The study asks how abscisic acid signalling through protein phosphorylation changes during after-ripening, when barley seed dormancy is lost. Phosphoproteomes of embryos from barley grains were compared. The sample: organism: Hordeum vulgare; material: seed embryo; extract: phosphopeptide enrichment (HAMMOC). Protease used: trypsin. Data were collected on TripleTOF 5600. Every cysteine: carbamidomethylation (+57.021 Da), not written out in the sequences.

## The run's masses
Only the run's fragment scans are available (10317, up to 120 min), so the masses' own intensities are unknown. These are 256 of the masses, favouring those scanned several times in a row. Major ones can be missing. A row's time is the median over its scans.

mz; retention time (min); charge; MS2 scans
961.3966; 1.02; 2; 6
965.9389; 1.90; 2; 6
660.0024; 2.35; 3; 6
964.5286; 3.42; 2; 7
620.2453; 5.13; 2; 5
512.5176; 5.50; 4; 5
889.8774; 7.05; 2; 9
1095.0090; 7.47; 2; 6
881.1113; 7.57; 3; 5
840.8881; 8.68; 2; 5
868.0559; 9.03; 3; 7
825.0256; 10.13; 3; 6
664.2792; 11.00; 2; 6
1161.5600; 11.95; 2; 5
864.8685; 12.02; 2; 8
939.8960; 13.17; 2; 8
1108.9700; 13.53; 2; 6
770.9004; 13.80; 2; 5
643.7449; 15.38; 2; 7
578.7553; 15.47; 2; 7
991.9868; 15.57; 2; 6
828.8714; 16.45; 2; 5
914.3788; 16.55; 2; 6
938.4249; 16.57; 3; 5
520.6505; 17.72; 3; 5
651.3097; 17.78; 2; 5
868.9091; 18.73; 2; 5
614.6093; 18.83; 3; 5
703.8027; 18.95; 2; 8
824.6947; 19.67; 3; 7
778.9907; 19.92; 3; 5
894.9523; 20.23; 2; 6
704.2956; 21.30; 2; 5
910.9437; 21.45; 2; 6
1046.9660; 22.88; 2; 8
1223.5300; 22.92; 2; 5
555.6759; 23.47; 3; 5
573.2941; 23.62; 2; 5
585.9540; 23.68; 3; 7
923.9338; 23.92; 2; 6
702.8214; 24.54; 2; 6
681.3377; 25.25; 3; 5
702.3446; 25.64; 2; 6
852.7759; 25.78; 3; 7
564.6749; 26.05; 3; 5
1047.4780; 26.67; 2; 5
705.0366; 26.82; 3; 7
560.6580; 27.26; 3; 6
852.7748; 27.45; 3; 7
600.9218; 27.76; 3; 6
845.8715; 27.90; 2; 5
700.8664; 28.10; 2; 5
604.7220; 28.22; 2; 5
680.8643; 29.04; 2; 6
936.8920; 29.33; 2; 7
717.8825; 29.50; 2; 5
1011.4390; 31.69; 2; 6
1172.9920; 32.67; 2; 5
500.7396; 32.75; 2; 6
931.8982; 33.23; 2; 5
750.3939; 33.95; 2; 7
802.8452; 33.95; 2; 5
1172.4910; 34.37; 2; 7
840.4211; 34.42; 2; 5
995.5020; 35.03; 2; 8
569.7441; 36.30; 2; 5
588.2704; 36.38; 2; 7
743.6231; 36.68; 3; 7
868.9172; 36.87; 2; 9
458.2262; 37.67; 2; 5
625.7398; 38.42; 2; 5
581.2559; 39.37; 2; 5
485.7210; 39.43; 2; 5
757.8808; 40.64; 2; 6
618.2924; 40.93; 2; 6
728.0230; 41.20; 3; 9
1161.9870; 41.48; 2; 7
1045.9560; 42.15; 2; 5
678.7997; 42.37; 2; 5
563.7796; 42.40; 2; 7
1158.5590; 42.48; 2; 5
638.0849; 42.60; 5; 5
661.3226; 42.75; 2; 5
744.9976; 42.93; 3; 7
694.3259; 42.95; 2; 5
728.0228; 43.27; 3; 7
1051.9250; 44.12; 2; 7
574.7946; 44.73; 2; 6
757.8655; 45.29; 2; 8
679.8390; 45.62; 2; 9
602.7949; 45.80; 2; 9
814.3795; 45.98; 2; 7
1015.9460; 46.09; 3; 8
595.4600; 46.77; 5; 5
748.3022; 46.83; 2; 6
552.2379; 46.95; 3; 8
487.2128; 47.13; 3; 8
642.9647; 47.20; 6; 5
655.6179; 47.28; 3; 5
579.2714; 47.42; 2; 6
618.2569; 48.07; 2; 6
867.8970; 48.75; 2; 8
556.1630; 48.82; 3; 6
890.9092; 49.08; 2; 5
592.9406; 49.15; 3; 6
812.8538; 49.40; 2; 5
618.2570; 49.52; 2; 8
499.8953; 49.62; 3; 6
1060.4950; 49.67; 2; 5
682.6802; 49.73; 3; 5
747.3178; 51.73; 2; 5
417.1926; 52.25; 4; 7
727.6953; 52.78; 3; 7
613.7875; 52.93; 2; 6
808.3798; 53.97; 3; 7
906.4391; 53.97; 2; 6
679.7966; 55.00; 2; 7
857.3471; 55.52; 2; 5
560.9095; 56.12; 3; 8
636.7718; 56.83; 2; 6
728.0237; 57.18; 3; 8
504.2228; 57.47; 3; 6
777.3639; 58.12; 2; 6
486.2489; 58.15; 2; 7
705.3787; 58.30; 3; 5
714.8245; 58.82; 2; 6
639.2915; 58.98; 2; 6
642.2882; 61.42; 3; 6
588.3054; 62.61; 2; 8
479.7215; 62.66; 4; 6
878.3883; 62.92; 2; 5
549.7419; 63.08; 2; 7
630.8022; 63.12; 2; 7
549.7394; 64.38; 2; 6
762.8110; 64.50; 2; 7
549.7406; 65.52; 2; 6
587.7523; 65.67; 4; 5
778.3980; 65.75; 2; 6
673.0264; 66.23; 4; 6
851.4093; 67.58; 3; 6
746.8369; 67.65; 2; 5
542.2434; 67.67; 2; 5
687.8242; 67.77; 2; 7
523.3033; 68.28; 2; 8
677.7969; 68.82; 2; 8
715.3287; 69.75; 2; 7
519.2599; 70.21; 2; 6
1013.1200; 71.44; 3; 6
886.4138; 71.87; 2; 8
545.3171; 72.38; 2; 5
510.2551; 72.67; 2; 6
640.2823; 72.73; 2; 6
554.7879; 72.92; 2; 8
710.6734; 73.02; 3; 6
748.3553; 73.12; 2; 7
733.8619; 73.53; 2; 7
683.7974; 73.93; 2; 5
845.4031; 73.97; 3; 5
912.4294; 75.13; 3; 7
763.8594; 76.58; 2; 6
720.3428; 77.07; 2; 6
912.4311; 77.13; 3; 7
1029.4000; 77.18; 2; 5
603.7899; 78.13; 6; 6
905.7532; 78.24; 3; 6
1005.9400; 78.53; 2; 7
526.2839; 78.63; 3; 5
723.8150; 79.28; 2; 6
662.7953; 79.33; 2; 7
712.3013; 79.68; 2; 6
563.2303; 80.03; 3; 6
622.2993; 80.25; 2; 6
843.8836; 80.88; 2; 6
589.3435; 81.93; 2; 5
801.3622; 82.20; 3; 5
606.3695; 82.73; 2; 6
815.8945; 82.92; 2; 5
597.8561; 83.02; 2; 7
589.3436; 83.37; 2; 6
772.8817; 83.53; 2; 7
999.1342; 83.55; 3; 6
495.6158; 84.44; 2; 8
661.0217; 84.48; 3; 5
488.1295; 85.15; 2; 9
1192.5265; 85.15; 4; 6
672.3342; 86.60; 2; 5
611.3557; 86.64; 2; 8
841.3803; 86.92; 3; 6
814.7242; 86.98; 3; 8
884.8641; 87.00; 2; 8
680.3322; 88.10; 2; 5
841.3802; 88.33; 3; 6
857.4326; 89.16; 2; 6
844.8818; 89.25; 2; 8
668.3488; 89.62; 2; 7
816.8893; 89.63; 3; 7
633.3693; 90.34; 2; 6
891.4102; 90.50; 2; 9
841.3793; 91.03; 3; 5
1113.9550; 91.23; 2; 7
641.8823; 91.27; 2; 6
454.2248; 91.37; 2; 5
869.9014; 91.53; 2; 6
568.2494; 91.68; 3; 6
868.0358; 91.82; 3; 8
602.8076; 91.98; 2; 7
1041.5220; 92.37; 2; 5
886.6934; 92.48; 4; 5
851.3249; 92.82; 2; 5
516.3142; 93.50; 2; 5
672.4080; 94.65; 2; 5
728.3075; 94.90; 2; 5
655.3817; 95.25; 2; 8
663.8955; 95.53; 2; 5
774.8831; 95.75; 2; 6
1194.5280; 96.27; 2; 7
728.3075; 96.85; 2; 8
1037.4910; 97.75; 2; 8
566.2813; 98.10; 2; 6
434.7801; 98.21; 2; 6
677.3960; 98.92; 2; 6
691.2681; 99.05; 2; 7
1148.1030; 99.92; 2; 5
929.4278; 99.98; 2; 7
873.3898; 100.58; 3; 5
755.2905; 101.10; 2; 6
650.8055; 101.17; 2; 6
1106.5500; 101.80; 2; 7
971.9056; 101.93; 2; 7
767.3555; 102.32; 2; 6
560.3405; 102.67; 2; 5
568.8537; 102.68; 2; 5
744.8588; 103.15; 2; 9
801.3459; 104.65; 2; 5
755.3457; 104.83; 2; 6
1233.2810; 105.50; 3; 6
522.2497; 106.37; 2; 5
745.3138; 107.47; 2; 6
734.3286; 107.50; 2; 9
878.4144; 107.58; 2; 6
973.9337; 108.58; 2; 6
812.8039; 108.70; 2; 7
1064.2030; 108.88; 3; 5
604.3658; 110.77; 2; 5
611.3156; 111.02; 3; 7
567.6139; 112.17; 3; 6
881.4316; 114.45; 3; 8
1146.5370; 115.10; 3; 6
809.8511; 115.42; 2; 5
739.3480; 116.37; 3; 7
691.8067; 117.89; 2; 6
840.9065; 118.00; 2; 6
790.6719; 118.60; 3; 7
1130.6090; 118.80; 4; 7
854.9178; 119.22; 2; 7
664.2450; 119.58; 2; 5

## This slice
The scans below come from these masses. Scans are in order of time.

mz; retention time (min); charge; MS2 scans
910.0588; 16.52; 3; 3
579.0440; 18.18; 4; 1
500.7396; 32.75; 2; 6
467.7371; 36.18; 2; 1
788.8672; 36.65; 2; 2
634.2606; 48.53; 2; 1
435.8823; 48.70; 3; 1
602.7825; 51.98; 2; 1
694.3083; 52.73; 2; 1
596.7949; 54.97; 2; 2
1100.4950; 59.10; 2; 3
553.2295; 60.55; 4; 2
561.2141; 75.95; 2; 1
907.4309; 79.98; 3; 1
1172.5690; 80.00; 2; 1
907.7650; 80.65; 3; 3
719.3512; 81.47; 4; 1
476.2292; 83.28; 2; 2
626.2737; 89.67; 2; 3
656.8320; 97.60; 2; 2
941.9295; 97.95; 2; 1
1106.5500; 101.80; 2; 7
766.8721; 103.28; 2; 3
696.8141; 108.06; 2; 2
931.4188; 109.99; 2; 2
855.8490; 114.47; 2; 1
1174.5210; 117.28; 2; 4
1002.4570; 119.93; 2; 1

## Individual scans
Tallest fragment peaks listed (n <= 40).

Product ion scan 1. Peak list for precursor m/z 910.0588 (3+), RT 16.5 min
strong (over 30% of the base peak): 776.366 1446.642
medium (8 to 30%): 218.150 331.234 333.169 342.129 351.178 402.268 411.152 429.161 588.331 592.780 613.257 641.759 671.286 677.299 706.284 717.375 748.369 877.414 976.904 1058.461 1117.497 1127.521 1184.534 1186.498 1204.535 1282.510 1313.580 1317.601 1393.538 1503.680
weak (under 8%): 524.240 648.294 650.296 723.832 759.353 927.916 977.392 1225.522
Ions assigned:
* 218.15 = y2
* 331.23 = y3
* 333.17 = b3-H2O
* 342.13 = int(PDE)
* 351.18 = b3
* 402.27 = y4
* 429.16 = int(PDES)
* 588.33 = y6
* 592.78 = y12-H3PO4^2
* 613.26 = y11^2
* 641.76 = y12^2
* 650.30 = b12-H2O^2
* 671.29 = int(PDESIE)
* 677.30 = b6
* 706.28 = y13^2
* 717.38 = y7
* 723.83 = b13^2
* 748.37 = a7
* 759.35 = b7-NH3
* 776.37 = b7
* 877.41 = prec-H3PO4^3
* 927.92 = y18-H3PO4^2
* 976.90 = y18^2
* 1117.50 = b10
* 1127.52 = y11-H3PO4
* 1184.53 = y12-H3PO4
* 1186.50 = b11-H2O
* 1204.54 = b11
* 1225.52 = y11
* 1282.51 = y12
* 1313.58 = y13-H3PO4
* 1317.60 = b12
* 1393.54 = y13-H2O
* 1446.64 = b13
* 1503.68 = b14
Suggested sequence: HNVPNDVPDESIEGPS(ph)DEEGEALAK
Estimated confidence: 99%
Other contenders: nothing close

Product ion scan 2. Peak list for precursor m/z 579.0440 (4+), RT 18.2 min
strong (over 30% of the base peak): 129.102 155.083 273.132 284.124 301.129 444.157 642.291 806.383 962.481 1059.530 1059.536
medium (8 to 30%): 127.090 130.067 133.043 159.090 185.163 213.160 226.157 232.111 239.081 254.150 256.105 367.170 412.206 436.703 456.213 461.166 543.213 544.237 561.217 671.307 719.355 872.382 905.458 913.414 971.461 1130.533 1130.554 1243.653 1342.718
Ions assigned:
* 129.10 = y1-H2O
* 133.04 = immonium C(cam)
* 159.09 = immonium W
* 254.15 = int(PGV)
* 273.13 = a2
* 284.12 = int(PGE)
* 301.13 = b2
* 444.16 = int(PGEC)
* 642.29 = int(PGECVV)
* 719.36 = y6
* 806.38 = y7
* 872.38 = b7
* 905.46 = y8
* 962.48 = y9
* 1059.53 = y10
* 1130.55 = y11
* 1243.65 = y12
* 1342.72 = y13
Suggested sequence: NWKPGECVVIAPGVSDEEAKK
Estimated confidence: 99%
Other contenders: nothing close

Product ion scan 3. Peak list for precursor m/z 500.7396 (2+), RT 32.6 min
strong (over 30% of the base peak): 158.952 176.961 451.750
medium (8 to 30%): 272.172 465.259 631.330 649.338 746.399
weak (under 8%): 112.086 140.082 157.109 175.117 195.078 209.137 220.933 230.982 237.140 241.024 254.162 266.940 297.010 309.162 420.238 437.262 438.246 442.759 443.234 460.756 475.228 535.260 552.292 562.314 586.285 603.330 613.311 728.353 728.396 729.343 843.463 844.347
Ions assigned:
* 112.09 = immonium R-NH3
* 157.11 = y1-H2O
* 175.12 = y1
* 254.16 = b2
* 272.17 = y2
* 437.26 = a4
* 438.25 = y4-H3PO4
* 451.75 = prec-H3PO4^2
* 465.26 = b4
* 552.29 = y5-H3PO4
* 562.31 = b5
* 631.33 = b6-H3PO4
* 649.34 = y6-H3PO4
* 728.40 = b7-H3PO4
* 746.40 = y7-H3PO4
Suggested sequence: RPPNPS(ph)PR
Estimated confidence: 99%
Other contenders: nothing close

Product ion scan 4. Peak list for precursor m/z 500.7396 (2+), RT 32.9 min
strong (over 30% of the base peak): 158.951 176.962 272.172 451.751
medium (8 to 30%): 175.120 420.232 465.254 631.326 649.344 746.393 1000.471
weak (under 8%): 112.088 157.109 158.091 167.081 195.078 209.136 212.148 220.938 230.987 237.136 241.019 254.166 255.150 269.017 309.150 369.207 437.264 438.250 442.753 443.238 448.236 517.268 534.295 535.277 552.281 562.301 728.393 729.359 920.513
Same precursor as scan 3 and at about the same time. Shared peaks include that scan's b2, b4, b5, y1 and y2.
Ions assigned:
* 112.09 = immonium R-NH3
* 157.11 = y1-H2O
* 158.09 = y1-NH3
* 175.12 = y1
* 237.14 = b2-NH3
* 254.17 = b2
* 272.17 = y2
* 437.26 = a4
* 438.25 = y4-H3PO4
* 448.24 = b4-NH3
* 451.75 = prec-H3PO4^2
* 465.25 = b4
* 552.28 = y5-H3PO4
* 562.30 = b5
* 631.33 = b6-H3PO4
* 649.34 = y6-H3PO4
* 728.39 = b7-H3PO4
* 746.39 = y7-H3PO4
* 1000.47 = prec
Suggested sequence: RPPNPS(ph)PR
Estimated confidence: 99%
Other contenders: nothing close

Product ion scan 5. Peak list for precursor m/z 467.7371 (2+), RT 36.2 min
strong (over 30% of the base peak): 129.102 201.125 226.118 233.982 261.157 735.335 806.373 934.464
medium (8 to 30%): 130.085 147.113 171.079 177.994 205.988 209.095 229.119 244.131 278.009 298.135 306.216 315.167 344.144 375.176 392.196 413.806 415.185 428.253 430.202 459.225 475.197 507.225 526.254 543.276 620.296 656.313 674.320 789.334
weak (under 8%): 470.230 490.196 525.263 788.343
Ions assigned:
* 129.10 = y1-H2O
* 130.09 = y1-NH3
* 147.11 = y1
* 201.13 = int(DI-CO)
* 229.12 = int(DI)
* 244.13 = y2-NH3
* 261.16 = y2
* 315.17 = b3
* 344.14 = int(DID)
* 392.20 = y3
* 415.19 = int(ADID)
* 428.25 = b4
* 459.23 = prec-NH3^2
* 490.20 = y4-NH3
* 507.23 = y4
* 525.26 = b5-H2O
* 526.25 = b5-NH3
* 543.28 = b5
* 656.31 = b6-H2O
* 674.32 = b6
* 735.34 = y6
* 806.37 = y7
* 934.46 = prec
Suggested sequence: KADIDMNK
Estimated confidence: 99%
Other contenders: nothing close

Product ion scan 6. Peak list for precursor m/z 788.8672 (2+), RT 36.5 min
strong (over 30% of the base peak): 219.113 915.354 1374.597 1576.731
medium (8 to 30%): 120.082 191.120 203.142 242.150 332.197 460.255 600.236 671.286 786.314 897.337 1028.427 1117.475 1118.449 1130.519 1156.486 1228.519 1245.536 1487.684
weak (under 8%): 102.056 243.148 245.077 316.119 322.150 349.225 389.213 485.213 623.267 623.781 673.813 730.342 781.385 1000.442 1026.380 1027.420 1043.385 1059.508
Ions assigned:
* 102.06 = immonium E
* 120.08 = immonium F
* 191.12 = a2
* 203.14 = y2
* 219.11 = b2
* 242.15 = int(LQ)
* 245.08 = int(DE)
* 322.15 = int(PSH)
* 332.20 = b3
* 460.26 = b4
* 485.21 = int(PSHY)
* 623.27 = y11^2
* 781.39 = b7
* 1059.51 = b9
* 1117.48 = y10
* 1130.52 = b10
* 1228.52 = b11-NH3
* 1245.54 = b11
* 1374.60 = b12
* 1487.68 = b13
* 1576.73 = prec
Suggested sequence: AFLQPSHYDADEIA
Estimated confidence: 99%
Other contenders: nothing close

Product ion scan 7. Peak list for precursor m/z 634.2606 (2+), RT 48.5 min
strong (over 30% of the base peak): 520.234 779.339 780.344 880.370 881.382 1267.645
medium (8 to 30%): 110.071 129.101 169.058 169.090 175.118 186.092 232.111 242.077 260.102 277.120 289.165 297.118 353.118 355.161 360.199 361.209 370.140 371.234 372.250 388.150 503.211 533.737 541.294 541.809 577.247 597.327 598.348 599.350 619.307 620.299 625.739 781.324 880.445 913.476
Ions assigned:
* 175.12 = y1
* 242.08 = b3-H2O
* 289.17 = y2
* 360.20 = y3
* 370.14 = b4-H2O
* 388.15 = b4
* 503.21 = y4-NH3
* 520.23 = y4
* 619.31 = y5
* 625.74 = prec-NH3^2
* 779.34 = y6
* 880.37 = y7
Suggested sequence: N(deam)SGQTCVCANR
Estimated confidence: 98%
Other contenders: nothing close

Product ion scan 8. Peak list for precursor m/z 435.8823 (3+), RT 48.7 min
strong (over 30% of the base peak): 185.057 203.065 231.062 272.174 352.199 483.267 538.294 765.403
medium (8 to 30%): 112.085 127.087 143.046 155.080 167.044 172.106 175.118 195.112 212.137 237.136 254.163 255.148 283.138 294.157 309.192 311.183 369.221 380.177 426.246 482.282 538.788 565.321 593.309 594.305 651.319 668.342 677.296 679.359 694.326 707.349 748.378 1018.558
Ions assigned:
* 127.09 = int(GP-CO)
* 155.08 = int(GP)
* 175.12 = y1
* 195.11 = int(PP)
* 203.07 = a2
* 231.06 = b2
* 254.16 = y2-H2O
* 255.15 = y2-NH3
* 272.17 = y2
* 311.18 = int(GPR)
* 352.20 = y3-NH3
* 369.22 = y3
* 426.25 = y4
* 483.27 = y5
* 538.29 = y11^2
* 594.31 = y6-NH3
* 651.32 = y7-NH3
* 668.34 = y7
* 677.30 = b7-H2O
* 748.38 = y8-NH3
* 765.40 = y8
* 1018.56 = y10
Suggested sequence: DDGPRPGQGGPPR
Estimated confidence: 99%
Other contenders: nothing close

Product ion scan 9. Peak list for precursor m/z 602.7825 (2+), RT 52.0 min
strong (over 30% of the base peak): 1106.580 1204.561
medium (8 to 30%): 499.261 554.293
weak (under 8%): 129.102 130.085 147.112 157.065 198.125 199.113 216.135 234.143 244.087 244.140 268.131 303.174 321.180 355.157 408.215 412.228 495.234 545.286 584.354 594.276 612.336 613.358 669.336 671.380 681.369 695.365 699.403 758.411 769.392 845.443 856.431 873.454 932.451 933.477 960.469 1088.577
Ions assigned:
* 129.10 = y1-H2O
* 130.09 = y1-NH3
* 147.11 = y1
* 216.14 = y2-H2O
* 234.14 = y2
* 244.14 = b2
* 321.18 = y3
* 408.22 = y4
* 412.23 = b4-H3PO4
* 495.23 = y5
* 499.26 = b5-H3PO4
* 594.28 = prec-NH3^2
* 612.34 = b6-H3PO4
* 695.37 = y7
* 873.45 = b9-H3PO4
* 960.47 = b10-H3PO4
* 1204.56 = prec
Suggested sequence: RSVS(ph)SLSSSSK
Estimated confidence: 85%
Other contenders: RSVSS(ph)LSSSSK, 10%
The doubt is over which residue is modified.

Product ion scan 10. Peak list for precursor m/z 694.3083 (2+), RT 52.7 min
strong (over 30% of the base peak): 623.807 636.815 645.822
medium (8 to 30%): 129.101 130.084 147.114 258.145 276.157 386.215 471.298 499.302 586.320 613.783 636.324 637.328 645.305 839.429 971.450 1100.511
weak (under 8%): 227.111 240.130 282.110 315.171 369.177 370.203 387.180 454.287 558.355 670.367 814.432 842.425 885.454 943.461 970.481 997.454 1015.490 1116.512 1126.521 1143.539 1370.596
Ions assigned:
* 129.10 = y1-H2O
* 130.08 = y1-NH3
* 147.11 = y1
* 227.11 = b2-NH3
* 258.15 = y2-H2O
* 276.16 = y2
* 386.22 = b4
* 387.18 = y3-H2O
* 499.30 = b5
* 885.45 = b9-H3PO4
* 1143.54 = b11-H3PO4
Suggested sequence: RSAALS(ph)TSEEEK
Estimated confidence: 45%
Other contenders: RSAALSTS(ph)EEEK, 30%; RSAALST(ph)SEEEK, 15%
The doubt is over which residue is modified.

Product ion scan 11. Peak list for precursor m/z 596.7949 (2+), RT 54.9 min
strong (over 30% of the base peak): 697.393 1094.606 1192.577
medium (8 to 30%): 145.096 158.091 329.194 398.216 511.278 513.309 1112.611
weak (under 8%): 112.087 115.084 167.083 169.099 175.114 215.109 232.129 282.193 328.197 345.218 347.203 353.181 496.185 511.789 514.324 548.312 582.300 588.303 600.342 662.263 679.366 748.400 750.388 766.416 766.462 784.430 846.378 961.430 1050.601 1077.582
Ions assigned:
* 112.09 = immonium R-NH3
* 145.10 = a2
* 158.09 = y1-NH3
* 175.11 = y1
* 215.11 = y2-NH3
* 328.20 = y3-NH3
* 329.19 = b3
* 345.22 = y3
* 353.18 = int(PSPA)
* 398.22 = b4-H3PO4
* 496.19 = b4
* 513.31 = y5
* 582.30 = b6-H3PO4
* 600.34 = y6
* 662.26 = b6-H2O
* 697.39 = y7
* 750.39 = b8-H3PO4
* 766.42 = y8-H3PO4
* 846.38 = y8-H2O
* 961.43 = b9
* 1192.58 = prec
Suggested sequence: TARS(ph)PSPALGR
Estimated confidence: 99%
Other contenders: nothing close

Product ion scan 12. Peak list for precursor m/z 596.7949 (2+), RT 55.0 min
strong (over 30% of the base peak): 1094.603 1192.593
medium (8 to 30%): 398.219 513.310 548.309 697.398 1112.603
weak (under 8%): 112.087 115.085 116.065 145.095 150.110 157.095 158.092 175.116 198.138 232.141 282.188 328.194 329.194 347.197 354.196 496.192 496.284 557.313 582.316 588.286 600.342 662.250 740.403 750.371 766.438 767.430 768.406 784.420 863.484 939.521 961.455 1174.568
Same precursor as scan 11 and at about the same time. Recurring here: that scan's b3, b4, y1, y5, y6 and y7.
Ions assigned:
* 112.09 = immonium R-NH3
* 145.10 = a2
* 158.09 = y1-NH3
* 175.12 = y1
* 232.14 = y2
* 328.19 = y3-NH3
* 329.19 = b3
* 398.22 = b4-H3PO4
* 496.19 = b4
* 496.28 = y5-NH3
* 513.31 = y5
* 588.29 = prec-NH3^2
* 600.34 = y6
* 697.40 = y7
* 863.48 = b9-H3PO4
* 961.46 = b9
Suggested sequence: TARS(ph)PSPALGR
Estimated confidence: 95%
Other contenders: T(ph)ARSPSPALGR, 5%
The doubt is over which residue is modified.

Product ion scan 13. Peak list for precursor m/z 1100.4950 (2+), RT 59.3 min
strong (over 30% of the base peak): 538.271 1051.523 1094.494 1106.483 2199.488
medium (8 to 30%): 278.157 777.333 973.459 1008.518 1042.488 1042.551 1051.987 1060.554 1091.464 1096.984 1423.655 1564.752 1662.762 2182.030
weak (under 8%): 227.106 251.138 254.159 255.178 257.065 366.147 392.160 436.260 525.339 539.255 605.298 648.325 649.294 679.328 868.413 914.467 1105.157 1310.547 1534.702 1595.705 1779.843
Ions assigned:
* 254.16 = b2
* 278.16 = y2
* 436.26 = b4-H3PO4
* 538.27 = y4
* 649.29 = y5-NH3
* 777.33 = b7
* 868.41 = y7
* 973.46 = b9-H2O
* 1008.52 = b10-H3PO4
* 1051.52 = prec-H3PO4^2
* 1051.99 = y18^2
* 1094.49 = y9
* 1106.48 = b10
* 1423.66 = y12
* 1564.75 = b15-H3PO4
* 1595.71 = y14
* 1779.84 = y16
Suggested sequence: PRS(ph)LAGDLTDPEMAQPYMK
Estimated confidence: 99%
Other contenders: nothing close

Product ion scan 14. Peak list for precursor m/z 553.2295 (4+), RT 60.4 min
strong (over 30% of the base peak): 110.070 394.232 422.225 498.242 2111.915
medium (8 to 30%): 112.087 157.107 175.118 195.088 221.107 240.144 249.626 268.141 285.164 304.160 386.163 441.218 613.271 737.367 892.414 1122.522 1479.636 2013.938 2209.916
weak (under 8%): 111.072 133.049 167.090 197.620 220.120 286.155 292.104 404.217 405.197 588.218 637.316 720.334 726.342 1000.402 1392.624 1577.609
Ions assigned:
* 110.07 = immonium H
* 112.09 = immonium R-NH3
* 157.11 = y1-H2O
* 175.12 = y1
* 195.09 = int(GH)
* 249.63 = y4^2
* 268.14 = b2-NH3
* 285.16 = b2
* 286.16 = y2-H2O
* 304.16 = y2
* 394.23 = a3
* 404.22 = b3-H2O
* 405.20 = b3-NH3
* 422.23 = b3
* 441.22 = y3
* 498.24 = y4
* 613.27 = y5
* 720.33 = b6-NH3
* 726.34 = y6
* 737.37 = b6
* 892.41 = y8-H3PO4
* 1122.52 = b9-H3PO4
* 1577.61 = y13-H3PO4
Suggested sequence: RQHISDCRS(ph)PS(ph)LDGHER
Estimated confidence: 98%
Other contenders: nothing close

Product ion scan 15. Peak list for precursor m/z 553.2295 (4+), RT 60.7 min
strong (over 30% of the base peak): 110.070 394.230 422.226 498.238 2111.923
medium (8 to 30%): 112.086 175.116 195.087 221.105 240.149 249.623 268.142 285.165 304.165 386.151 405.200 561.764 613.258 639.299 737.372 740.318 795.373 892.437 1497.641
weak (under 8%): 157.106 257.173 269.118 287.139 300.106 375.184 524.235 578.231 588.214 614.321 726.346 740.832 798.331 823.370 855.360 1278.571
Same precursor as scan 14 and at about the same time. The peaks in common include that scan's b3, b6, y1, y2, y4, y4^2, y5 and y6.
Ions assigned:
* 110.07 = immonium H
* 112.09 = immonium R-NH3
* 157.11 = y1-H2O
* 175.12 = y1
* 195.09 = int(GH)
* 249.62 = y4^2
* 257.17 = a2
* 268.14 = b2-NH3
* 285.17 = b2
* 287.14 = y2-NH3
* 304.17 = y2
* 394.23 = a3
* 405.20 = b3-NH3
* 422.23 = b3
* 498.24 = y4
* 561.76 = b9-H3PO4^2
* 613.26 = y5
* 726.35 = y6
* 737.37 = b6
* 795.37 = y7-H3PO4
* 892.44 = y8-H3PO4
Suggested sequence: RQHISDCRS(ph)PS(ph)LDGHER
Estimated confidence: 95%
Other contenders: nothing close

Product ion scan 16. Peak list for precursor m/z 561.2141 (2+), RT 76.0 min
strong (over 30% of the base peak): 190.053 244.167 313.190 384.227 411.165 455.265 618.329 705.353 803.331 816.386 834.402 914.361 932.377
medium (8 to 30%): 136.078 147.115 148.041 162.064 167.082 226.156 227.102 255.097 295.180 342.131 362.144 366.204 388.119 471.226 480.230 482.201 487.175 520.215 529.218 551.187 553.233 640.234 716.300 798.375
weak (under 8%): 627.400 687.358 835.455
Ions assigned:
* 136.08 = immonium Y
* 147.12 = y1
* 190.05 = b1
* 226.16 = y2-H2O
* 244.17 = y2
* 255.10 = b2-CH4SO
* 313.19 = y3-H3PO4
* 342.13 = b3-CH4SO
* 384.23 = y4-H3PO4
* 388.12 = b3-H2O
* 411.17 = y3
* 455.27 = y5-H3PO4
* 482.20 = y4
* 529.22 = prec-CH4SO^2
* 551.19 = b4-H2O
* 553.23 = y5
* 618.33 = y6-H3PO4
* 640.23 = b5
* 705.35 = y7-H3PO4
* 716.30 = y6
* 803.33 = y7
* 834.40 = y8-H3PO4
* 914.36 = y8-H2O
* 932.38 = y8
Suggested sequence: (ac)-M(ox)ESYAAS(ph)PK
Estimated confidence: 99%
Other contenders: nothing close

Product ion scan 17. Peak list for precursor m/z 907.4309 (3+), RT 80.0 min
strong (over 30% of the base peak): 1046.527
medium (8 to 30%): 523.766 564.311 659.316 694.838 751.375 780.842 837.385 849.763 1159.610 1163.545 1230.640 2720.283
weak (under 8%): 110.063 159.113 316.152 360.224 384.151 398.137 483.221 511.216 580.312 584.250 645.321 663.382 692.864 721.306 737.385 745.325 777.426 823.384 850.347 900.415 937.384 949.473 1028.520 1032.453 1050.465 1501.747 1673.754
Ions assigned: no assignments
Suggested sequence: no reliable match

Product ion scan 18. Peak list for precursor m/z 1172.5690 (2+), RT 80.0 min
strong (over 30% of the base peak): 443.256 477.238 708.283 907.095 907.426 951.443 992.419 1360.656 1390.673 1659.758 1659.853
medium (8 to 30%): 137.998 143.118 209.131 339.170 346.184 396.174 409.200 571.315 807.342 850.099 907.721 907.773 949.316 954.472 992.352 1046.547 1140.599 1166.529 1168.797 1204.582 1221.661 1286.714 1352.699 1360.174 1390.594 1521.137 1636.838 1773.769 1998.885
Ions assigned:
* 346.18 = y3
* 443.26 = b4
* 571.32 = b5
* 708.28 = y6
* 807.34 = y7
* 951.44 = y18^2
* 954.47 = b9
* 992.42 = y9
* 1204.58 = y11
* 1352.70 = b13
* 1390.67 = y13
* 1636.84 = b16
* 1659.76 = y16
Suggested sequence: TIEVQNPATGEVLANVACMGNR
Estimated confidence: 90%
Other contenders: nothing close

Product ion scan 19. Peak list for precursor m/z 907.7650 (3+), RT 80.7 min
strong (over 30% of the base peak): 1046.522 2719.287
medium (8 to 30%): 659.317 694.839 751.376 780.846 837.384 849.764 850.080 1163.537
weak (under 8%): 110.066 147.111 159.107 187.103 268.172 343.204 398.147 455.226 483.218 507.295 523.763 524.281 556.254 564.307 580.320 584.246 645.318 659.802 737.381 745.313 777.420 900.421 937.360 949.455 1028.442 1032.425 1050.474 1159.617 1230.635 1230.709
Ions assigned:
* 147.11 = y1
* 659.32 = b6
* 745.31 = b13^2
* 780.85 = b14^2
* 1159.62 = y10
* 1230.64 = y11
* 2719.29 = prec
Suggested sequence: AKQMAESFNM(ox)STFANREDLLGQSK selected as M+2
Estimated confidence: 30%
Other contenders: something unlisted, 70%

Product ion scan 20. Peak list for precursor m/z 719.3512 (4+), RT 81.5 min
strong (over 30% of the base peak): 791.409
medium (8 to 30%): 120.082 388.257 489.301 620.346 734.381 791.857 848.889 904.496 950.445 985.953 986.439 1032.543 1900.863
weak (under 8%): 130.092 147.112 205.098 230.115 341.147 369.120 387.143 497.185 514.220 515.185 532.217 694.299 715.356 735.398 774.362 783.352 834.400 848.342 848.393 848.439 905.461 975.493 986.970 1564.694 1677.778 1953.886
Ions assigned:
* 120.08 = immonium F
* 147.11 = y1
* 205.10 = int(FG)
* 230.12 = int(TAG)
* 341.15 = b4-H2O
* 388.26 = y4
* 489.30 = y5
* 620.35 = y6
* 734.38 = y7
* 791.41 = y8
* 791.86 = b16^2
* 848.39 = b17^2
* 904.50 = y9
* 950.45 = b19^2
* 985.95 = b20^2
* 1032.54 = y11
* 1564.69 = b16-H2O
* 1677.78 = b17-H2O
* 1953.89 = b20-NH3
Suggested sequence: ETAGTHDADRGQQGTGLFGALGNMTGAIK
Estimated confidence: 90%
Other contenders: nothing close

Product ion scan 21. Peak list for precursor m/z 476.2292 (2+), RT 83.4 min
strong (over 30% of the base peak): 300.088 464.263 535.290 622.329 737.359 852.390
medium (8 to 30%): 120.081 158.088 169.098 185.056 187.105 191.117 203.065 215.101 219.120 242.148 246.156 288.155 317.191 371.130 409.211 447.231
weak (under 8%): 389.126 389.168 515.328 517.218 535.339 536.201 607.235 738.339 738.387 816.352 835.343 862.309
Ions assigned:
* 120.08 = immonium F
* 185.06 = int(DS-H2O)
* 187.11 = a2
* 203.07 = int(DS)
* 215.10 = b2
* 246.16 = y2
* 317.19 = y3
* 447.23 = y4-NH3
* 464.26 = y4
* 535.29 = y5
* 622.33 = y6
* 737.36 = y7
* 835.34 = y8-NH3
* 852.39 = y8
Suggested sequence: VDDSAFAAR
Estimated confidence: 99%
Other contenders: nothing close

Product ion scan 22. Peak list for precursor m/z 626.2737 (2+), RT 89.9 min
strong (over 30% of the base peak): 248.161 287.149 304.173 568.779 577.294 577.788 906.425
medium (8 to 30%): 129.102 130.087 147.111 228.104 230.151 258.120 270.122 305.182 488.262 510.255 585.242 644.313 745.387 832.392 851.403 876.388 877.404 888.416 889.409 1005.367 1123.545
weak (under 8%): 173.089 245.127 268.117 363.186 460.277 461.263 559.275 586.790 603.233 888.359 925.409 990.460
Ions assigned:
* 129.10 = y1-H2O
* 130.09 = y1-NH3
* 147.11 = y1
* 230.15 = y2-H2O
* 248.16 = y2
* 287.15 = b2-NH3
* 304.17 = b2
* 363.19 = y3
* 488.26 = b4
* 510.26 = y4
* 577.29 = prec-H3PO4^2
* 644.31 = b6-H3PO4
* 906.43 = b8-H3PO4
Suggested sequence: FRPSSS(ph)FDTK
Estimated confidence: 55%
Other contenders: FRPSS(ph)SFDTK, 40%
The doubt is over which residue is modified.

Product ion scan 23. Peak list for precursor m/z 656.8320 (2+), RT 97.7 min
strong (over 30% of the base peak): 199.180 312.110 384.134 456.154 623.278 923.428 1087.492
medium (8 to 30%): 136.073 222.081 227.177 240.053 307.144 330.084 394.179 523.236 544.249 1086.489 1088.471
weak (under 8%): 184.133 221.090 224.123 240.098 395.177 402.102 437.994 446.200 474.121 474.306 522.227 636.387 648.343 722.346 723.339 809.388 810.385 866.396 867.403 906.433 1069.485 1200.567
Ions assigned:
* 136.07 = immonium Y
* 199.18 = a2
* 227.18 = b2
* 307.14 = y2
* 394.18 = y3
* 522.23 = y5
* 623.28 = y6
* 722.35 = y7
* 809.39 = y8
* 866.40 = y9
* 923.43 = y10
* 1086.49 = y11
Suggested sequence: IIYGGSVTGASCK
Estimated confidence: 99%
Other contenders: nothing close

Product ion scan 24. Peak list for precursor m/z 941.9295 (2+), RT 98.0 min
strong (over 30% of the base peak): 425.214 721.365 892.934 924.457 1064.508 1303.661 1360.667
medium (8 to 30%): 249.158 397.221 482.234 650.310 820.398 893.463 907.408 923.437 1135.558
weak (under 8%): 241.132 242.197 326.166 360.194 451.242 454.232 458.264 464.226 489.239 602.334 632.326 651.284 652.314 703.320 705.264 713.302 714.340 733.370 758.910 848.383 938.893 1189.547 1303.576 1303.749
Ions assigned:
* 360.19 = y4
* 425.21 = b6-H3PO4
* 482.23 = b7-H3PO4
* 489.24 = y5
* 602.33 = y6
* 652.31 = y13^2
* 721.37 = b10-H3PO4
* 733.37 = y7
* 820.40 = y8
* 892.93 = prec-H3PO4^2
* 1064.51 = y10
* 1135.56 = y11
* 1189.55 = y12-NH3
* 1303.66 = y13
* 1360.67 = y14
Suggested sequence: AS(ph)AGGVGPAAPFSMLEGAGR
Estimated confidence: 90%
Other contenders: nothing close

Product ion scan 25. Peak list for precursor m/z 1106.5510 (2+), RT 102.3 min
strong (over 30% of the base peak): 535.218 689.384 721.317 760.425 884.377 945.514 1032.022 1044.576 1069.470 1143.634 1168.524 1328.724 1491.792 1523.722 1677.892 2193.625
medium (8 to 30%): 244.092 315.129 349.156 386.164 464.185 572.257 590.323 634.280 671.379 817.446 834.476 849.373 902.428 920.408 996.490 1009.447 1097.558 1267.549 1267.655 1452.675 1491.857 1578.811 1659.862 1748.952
Ions assigned:
* 244.09 = int(DQ)
* 315.13 = int(ADQ)
* 349.16 = y3
* 464.19 = y4
* 535.22 = y5
* 590.32 = b5
* 634.28 = y6
* 671.38 = b6-H2O
* 689.38 = b6
* 721.32 = y7
* 760.43 = b7
* 817.45 = b8
* 884.38 = y8
* 945.51 = b9
* 1044.58 = b10
* 1069.47 = y10
* 1097.56 = prec-H2O^2
* 1143.63 = b11
* 1168.52 = y11
* 1328.72 = b13
* 1452.68 = y14
* 1491.79 = b14
* 1523.72 = y15
* 1578.81 = b15
* 1659.86 = b16-H2O
* 1677.89 = b16
* 1748.95 = b17
Suggested sequence: IVTEFVAGQVVGQYSVADQAM
Estimated confidence: 99%
Other contenders: nothing close

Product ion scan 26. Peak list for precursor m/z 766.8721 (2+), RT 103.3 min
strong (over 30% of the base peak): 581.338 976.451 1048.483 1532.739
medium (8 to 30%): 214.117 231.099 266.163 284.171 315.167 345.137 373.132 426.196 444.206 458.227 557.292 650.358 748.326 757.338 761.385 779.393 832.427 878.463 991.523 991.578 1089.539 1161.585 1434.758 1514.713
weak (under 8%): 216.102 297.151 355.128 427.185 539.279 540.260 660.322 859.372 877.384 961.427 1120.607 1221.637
Ions assigned:
* 214.12 = b2
* 231.10 = int(TE)
* 266.16 = y2-H2O
* 284.17 = y2
* 297.15 = b3-H2O
* 315.17 = b3
* 426.20 = b4-H2O
* 427.19 = b4-NH3
* 444.21 = b4
* 539.28 = b5-H2O
* 540.26 = b5-NH3
* 557.29 = b5
* 581.34 = y5
* 650.36 = y6-H3PO4
* 660.32 = y11^2
* 748.33 = y6
* 779.39 = y7-H3PO4
* 859.37 = y7-H2O
* 877.38 = y7
* 878.46 = y8-H3PO4
* 976.45 = y8
* 1089.54 = y9
* 1120.61 = y10-H3PO4
* 1221.64 = y11-H3PO4
* 1532.74 = prec
Suggested sequence: VNTEIVES(ph)PSIHK
Estimated confidence: 98%
Other contenders: nothing close

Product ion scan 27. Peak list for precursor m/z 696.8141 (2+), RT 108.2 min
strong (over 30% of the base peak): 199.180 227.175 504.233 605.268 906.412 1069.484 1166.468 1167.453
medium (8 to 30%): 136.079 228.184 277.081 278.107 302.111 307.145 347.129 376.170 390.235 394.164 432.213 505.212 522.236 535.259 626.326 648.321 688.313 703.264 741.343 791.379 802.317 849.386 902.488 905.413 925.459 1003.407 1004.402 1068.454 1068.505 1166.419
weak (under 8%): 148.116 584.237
Against scan 23, the neutral mass is about 79.96 Da heavier. The peaks in common include that scan's b2 and y2. Moved by the same mass: scan 23's y7 to 802.32, y10 to 1003.41, y11 to 1166.47.
Ions assigned:
* 199.18 = a2
* 227.18 = b2
* 307.15 = y2
* 376.17 = y3-H3PO4
* 390.24 = b3
* 504.23 = y5-H3PO4
* 605.27 = y6-H3PO4
* 688.31 = prec-NH3^2
* 791.38 = y8-H3PO4
* 802.32 = y7
* 905.41 = y10-H3PO4
* 1003.41 = y10
* 1166.47 = y11
Suggested sequence: IIYGGSVTGAS(ph)CK
Estimated confidence: 80%
Other contenders: IIYGGSVT(ph)GASCK, 15%
The doubt is over which residue is modified.

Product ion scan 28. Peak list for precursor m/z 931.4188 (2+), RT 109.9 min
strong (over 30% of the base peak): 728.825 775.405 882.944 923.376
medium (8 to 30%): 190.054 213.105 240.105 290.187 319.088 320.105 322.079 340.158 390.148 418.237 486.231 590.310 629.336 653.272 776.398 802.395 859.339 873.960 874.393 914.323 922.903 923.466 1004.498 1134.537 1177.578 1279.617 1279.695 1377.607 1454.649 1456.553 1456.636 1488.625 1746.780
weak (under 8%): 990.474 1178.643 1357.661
Ions assigned:
* 340.16 = b4-H2O
* 418.24 = y4
* 486.23 = b5
* 590.31 = y6
* 775.41 = y8
* 922.90 = prec-NH3^2
* 1177.58 = y12-H3PO4
Suggested sequence: GTAQQTGS(ph)YIGQTAEAAK
Estimated confidence: 75%
Other contenders: something unlisted, 25%

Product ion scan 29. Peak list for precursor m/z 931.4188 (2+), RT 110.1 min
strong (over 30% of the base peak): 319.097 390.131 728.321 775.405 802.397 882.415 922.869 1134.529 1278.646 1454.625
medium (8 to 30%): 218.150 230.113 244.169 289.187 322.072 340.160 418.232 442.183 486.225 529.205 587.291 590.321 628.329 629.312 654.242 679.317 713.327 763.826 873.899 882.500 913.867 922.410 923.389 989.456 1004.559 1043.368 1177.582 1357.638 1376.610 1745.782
Ions assigned:
* 218.15 = y2
* 230.11 = b3
* 289.19 = y3
* 340.16 = b4-H2O
* 418.23 = y4
* 486.23 = b5
* 590.32 = y6
* 713.33 = b8-H3PO4
* 775.41 = y8
* 882.42 = prec-H3PO4^2
* 922.41 = prec-H2O^2
* 989.46 = b10-H3PO4
* 1177.58 = y12-H3PO4
* 1278.65 = y13-H3PO4
* 1376.61 = y13
Suggested sequence: GTAQQTGS(ph)YIGQTAEAAK
Estimated confidence: 95%
Other contenders: nothing close

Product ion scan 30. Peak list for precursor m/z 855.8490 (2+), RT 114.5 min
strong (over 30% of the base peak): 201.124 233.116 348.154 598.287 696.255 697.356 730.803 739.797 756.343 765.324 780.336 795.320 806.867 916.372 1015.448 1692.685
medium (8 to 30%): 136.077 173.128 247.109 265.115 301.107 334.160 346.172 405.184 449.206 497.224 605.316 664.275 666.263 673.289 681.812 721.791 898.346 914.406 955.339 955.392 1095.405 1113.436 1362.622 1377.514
Ions assigned:
* 136.08 = immonium Y
* 173.13 = int(TV-CO)
* 201.12 = int(TV)
* 233.12 = y2
* 334.16 = y3
* 497.22 = y4
* 598.29 = b6-H3PO4
* 696.26 = b6
* 697.36 = b7-H3PO4
* 730.80 = b13-H2O^2
* 739.80 = b13^2
* 756.34 = y7
* 780.34 = b14-H2O^2
* 795.32 = b7
* 806.87 = prec-H3PO4^2
* 898.35 = y8-H2O
* 914.41 = b9-H3PO4
* 916.37 = y8
* 1015.45 = y9
* 1095.41 = b10-H2O
* 1113.44 = b10
* 1377.51 = b12
Suggested sequence: VDS(ph)KGEVCGTTYTVD
Estimated confidence: 99%
Other contenders: nothing close

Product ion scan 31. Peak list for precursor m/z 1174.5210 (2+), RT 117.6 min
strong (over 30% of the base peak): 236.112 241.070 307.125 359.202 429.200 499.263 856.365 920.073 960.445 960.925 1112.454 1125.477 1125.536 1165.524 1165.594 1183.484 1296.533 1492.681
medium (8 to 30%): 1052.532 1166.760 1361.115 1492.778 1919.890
Ions assigned:
* 359.20 = y3
* 429.20 = b4
* 499.26 = y5-H3PO4
* 856.37 = b8
* 960.45 = y19^2
* 1112.45 = y11
* 1125.54 = prec-H3PO4^2
* 1165.52 = prec-H2O^2
* 1165.59 = b11
* 1183.48 = y12
* 1296.53 = y13
* 1492.68 = y15
Suggested sequence: AEVEPDQSPVIAQSGGADAS(ph)PSR
Estimated confidence: 90%
Other contenders: nothing close

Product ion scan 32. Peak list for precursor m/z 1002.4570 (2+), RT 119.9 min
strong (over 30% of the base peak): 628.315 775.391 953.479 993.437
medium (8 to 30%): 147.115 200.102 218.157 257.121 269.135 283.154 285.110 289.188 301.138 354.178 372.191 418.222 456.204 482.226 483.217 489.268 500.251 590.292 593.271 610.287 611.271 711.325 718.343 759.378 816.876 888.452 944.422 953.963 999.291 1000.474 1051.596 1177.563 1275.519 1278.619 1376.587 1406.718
Against scan 29, the neutral mass is about 142.08 Da heavier. Recurring here: scan 29's y3, y4, y8 and y13. Shifted by that mass: scan 29's b3 to 372.19 (b5 here), b5 to 628.32 (b7 here).
Ions assigned:
* 147.12 = y1
* 200.10 = b3
* 289.19 = y3
* 354.18 = b5-H2O
* 372.19 = b5
* 418.22 = y4
* 482.23 = b6-H2O
* 483.22 = b6-NH3
* 489.27 = y5
* 500.25 = b6
* 610.29 = b7-H2O
* 611.27 = b7-NH3
* 628.32 = b7
* 775.39 = y8
* 816.88 = y15^2
* 953.48 = prec-H3PO4^2
* 993.44 = prec-H2O^2
* 1177.56 = y12-H3PO4
* 1278.62 = y13-H3PO4
* 1376.59 = y13
* 1406.72 = y14-H3PO4
Suggested sequence: AAGTAQQTGS(ph)YIGQTAEAAK
Estimated confidence: 65%
Other contenders: AAGTAQQT(ph)GSYIGQTAEAAK, 30%
The doubt is over which residue is modified.

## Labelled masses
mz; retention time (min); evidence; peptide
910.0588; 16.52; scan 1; HNVPNDVPDESIEGPS(ph)DEEGEALAK
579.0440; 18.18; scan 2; NWKPGECVVIAPGVSDEEAKK
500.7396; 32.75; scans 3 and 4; RPPNPS(ph)PR
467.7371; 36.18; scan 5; KADIDMNK
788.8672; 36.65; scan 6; AFLQPSHYDADEIA
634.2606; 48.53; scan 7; N(deam)SGQTCVCANR
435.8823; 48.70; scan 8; DDGPRPGQGGPPR
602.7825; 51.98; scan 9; RSVS(ph)SLSSSSK (site uncertain)
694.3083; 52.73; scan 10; RSAALS(ph)TSEEEK (site uncertain)
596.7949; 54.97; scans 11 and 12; TARS(ph)PSPALGR
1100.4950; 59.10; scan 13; PRS(ph)LAGDLTDPEMAQPYMK
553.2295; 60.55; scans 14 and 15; RQHISDCRS(ph)PS(ph)LDGHER
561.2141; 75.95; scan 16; (ac)-M(ox)ESYAAS(ph)PK
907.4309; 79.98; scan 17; unknown
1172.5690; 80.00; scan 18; TIEVQNPATGEVLANVACMGNR
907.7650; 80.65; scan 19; AKQMAESFNM(ox)STFANREDLLGQSK selected as M+2 (only a guess)
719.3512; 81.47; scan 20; ETAGTHDADRGQQGTGLFGALGNMTGAIK
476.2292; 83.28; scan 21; VDDSAFAAR
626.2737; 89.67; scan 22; FRPSSS(ph)FDTK (site uncertain)
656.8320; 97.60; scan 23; IIYGGSVTGASCK
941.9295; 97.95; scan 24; AS(ph)AGGVGPAAPFSMLEGAGR
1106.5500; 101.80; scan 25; IVTEFVAGQVVGQYSVADQAM
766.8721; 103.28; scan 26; VNTEIVES(ph)PSIHK
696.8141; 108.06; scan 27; IIYGGSVTGAS(ph)CK (site uncertain)
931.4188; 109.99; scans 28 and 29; GTAQQTGS(ph)YIGQTAEAAK
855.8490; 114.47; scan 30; VDS(ph)KGEVCGTTYTVD
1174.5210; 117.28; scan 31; AEVEPDQSPVIAQSGGADAS(ph)PSR
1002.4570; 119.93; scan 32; AAGTAQQTGS(ph)YIGQTAEAAK (site uncertain)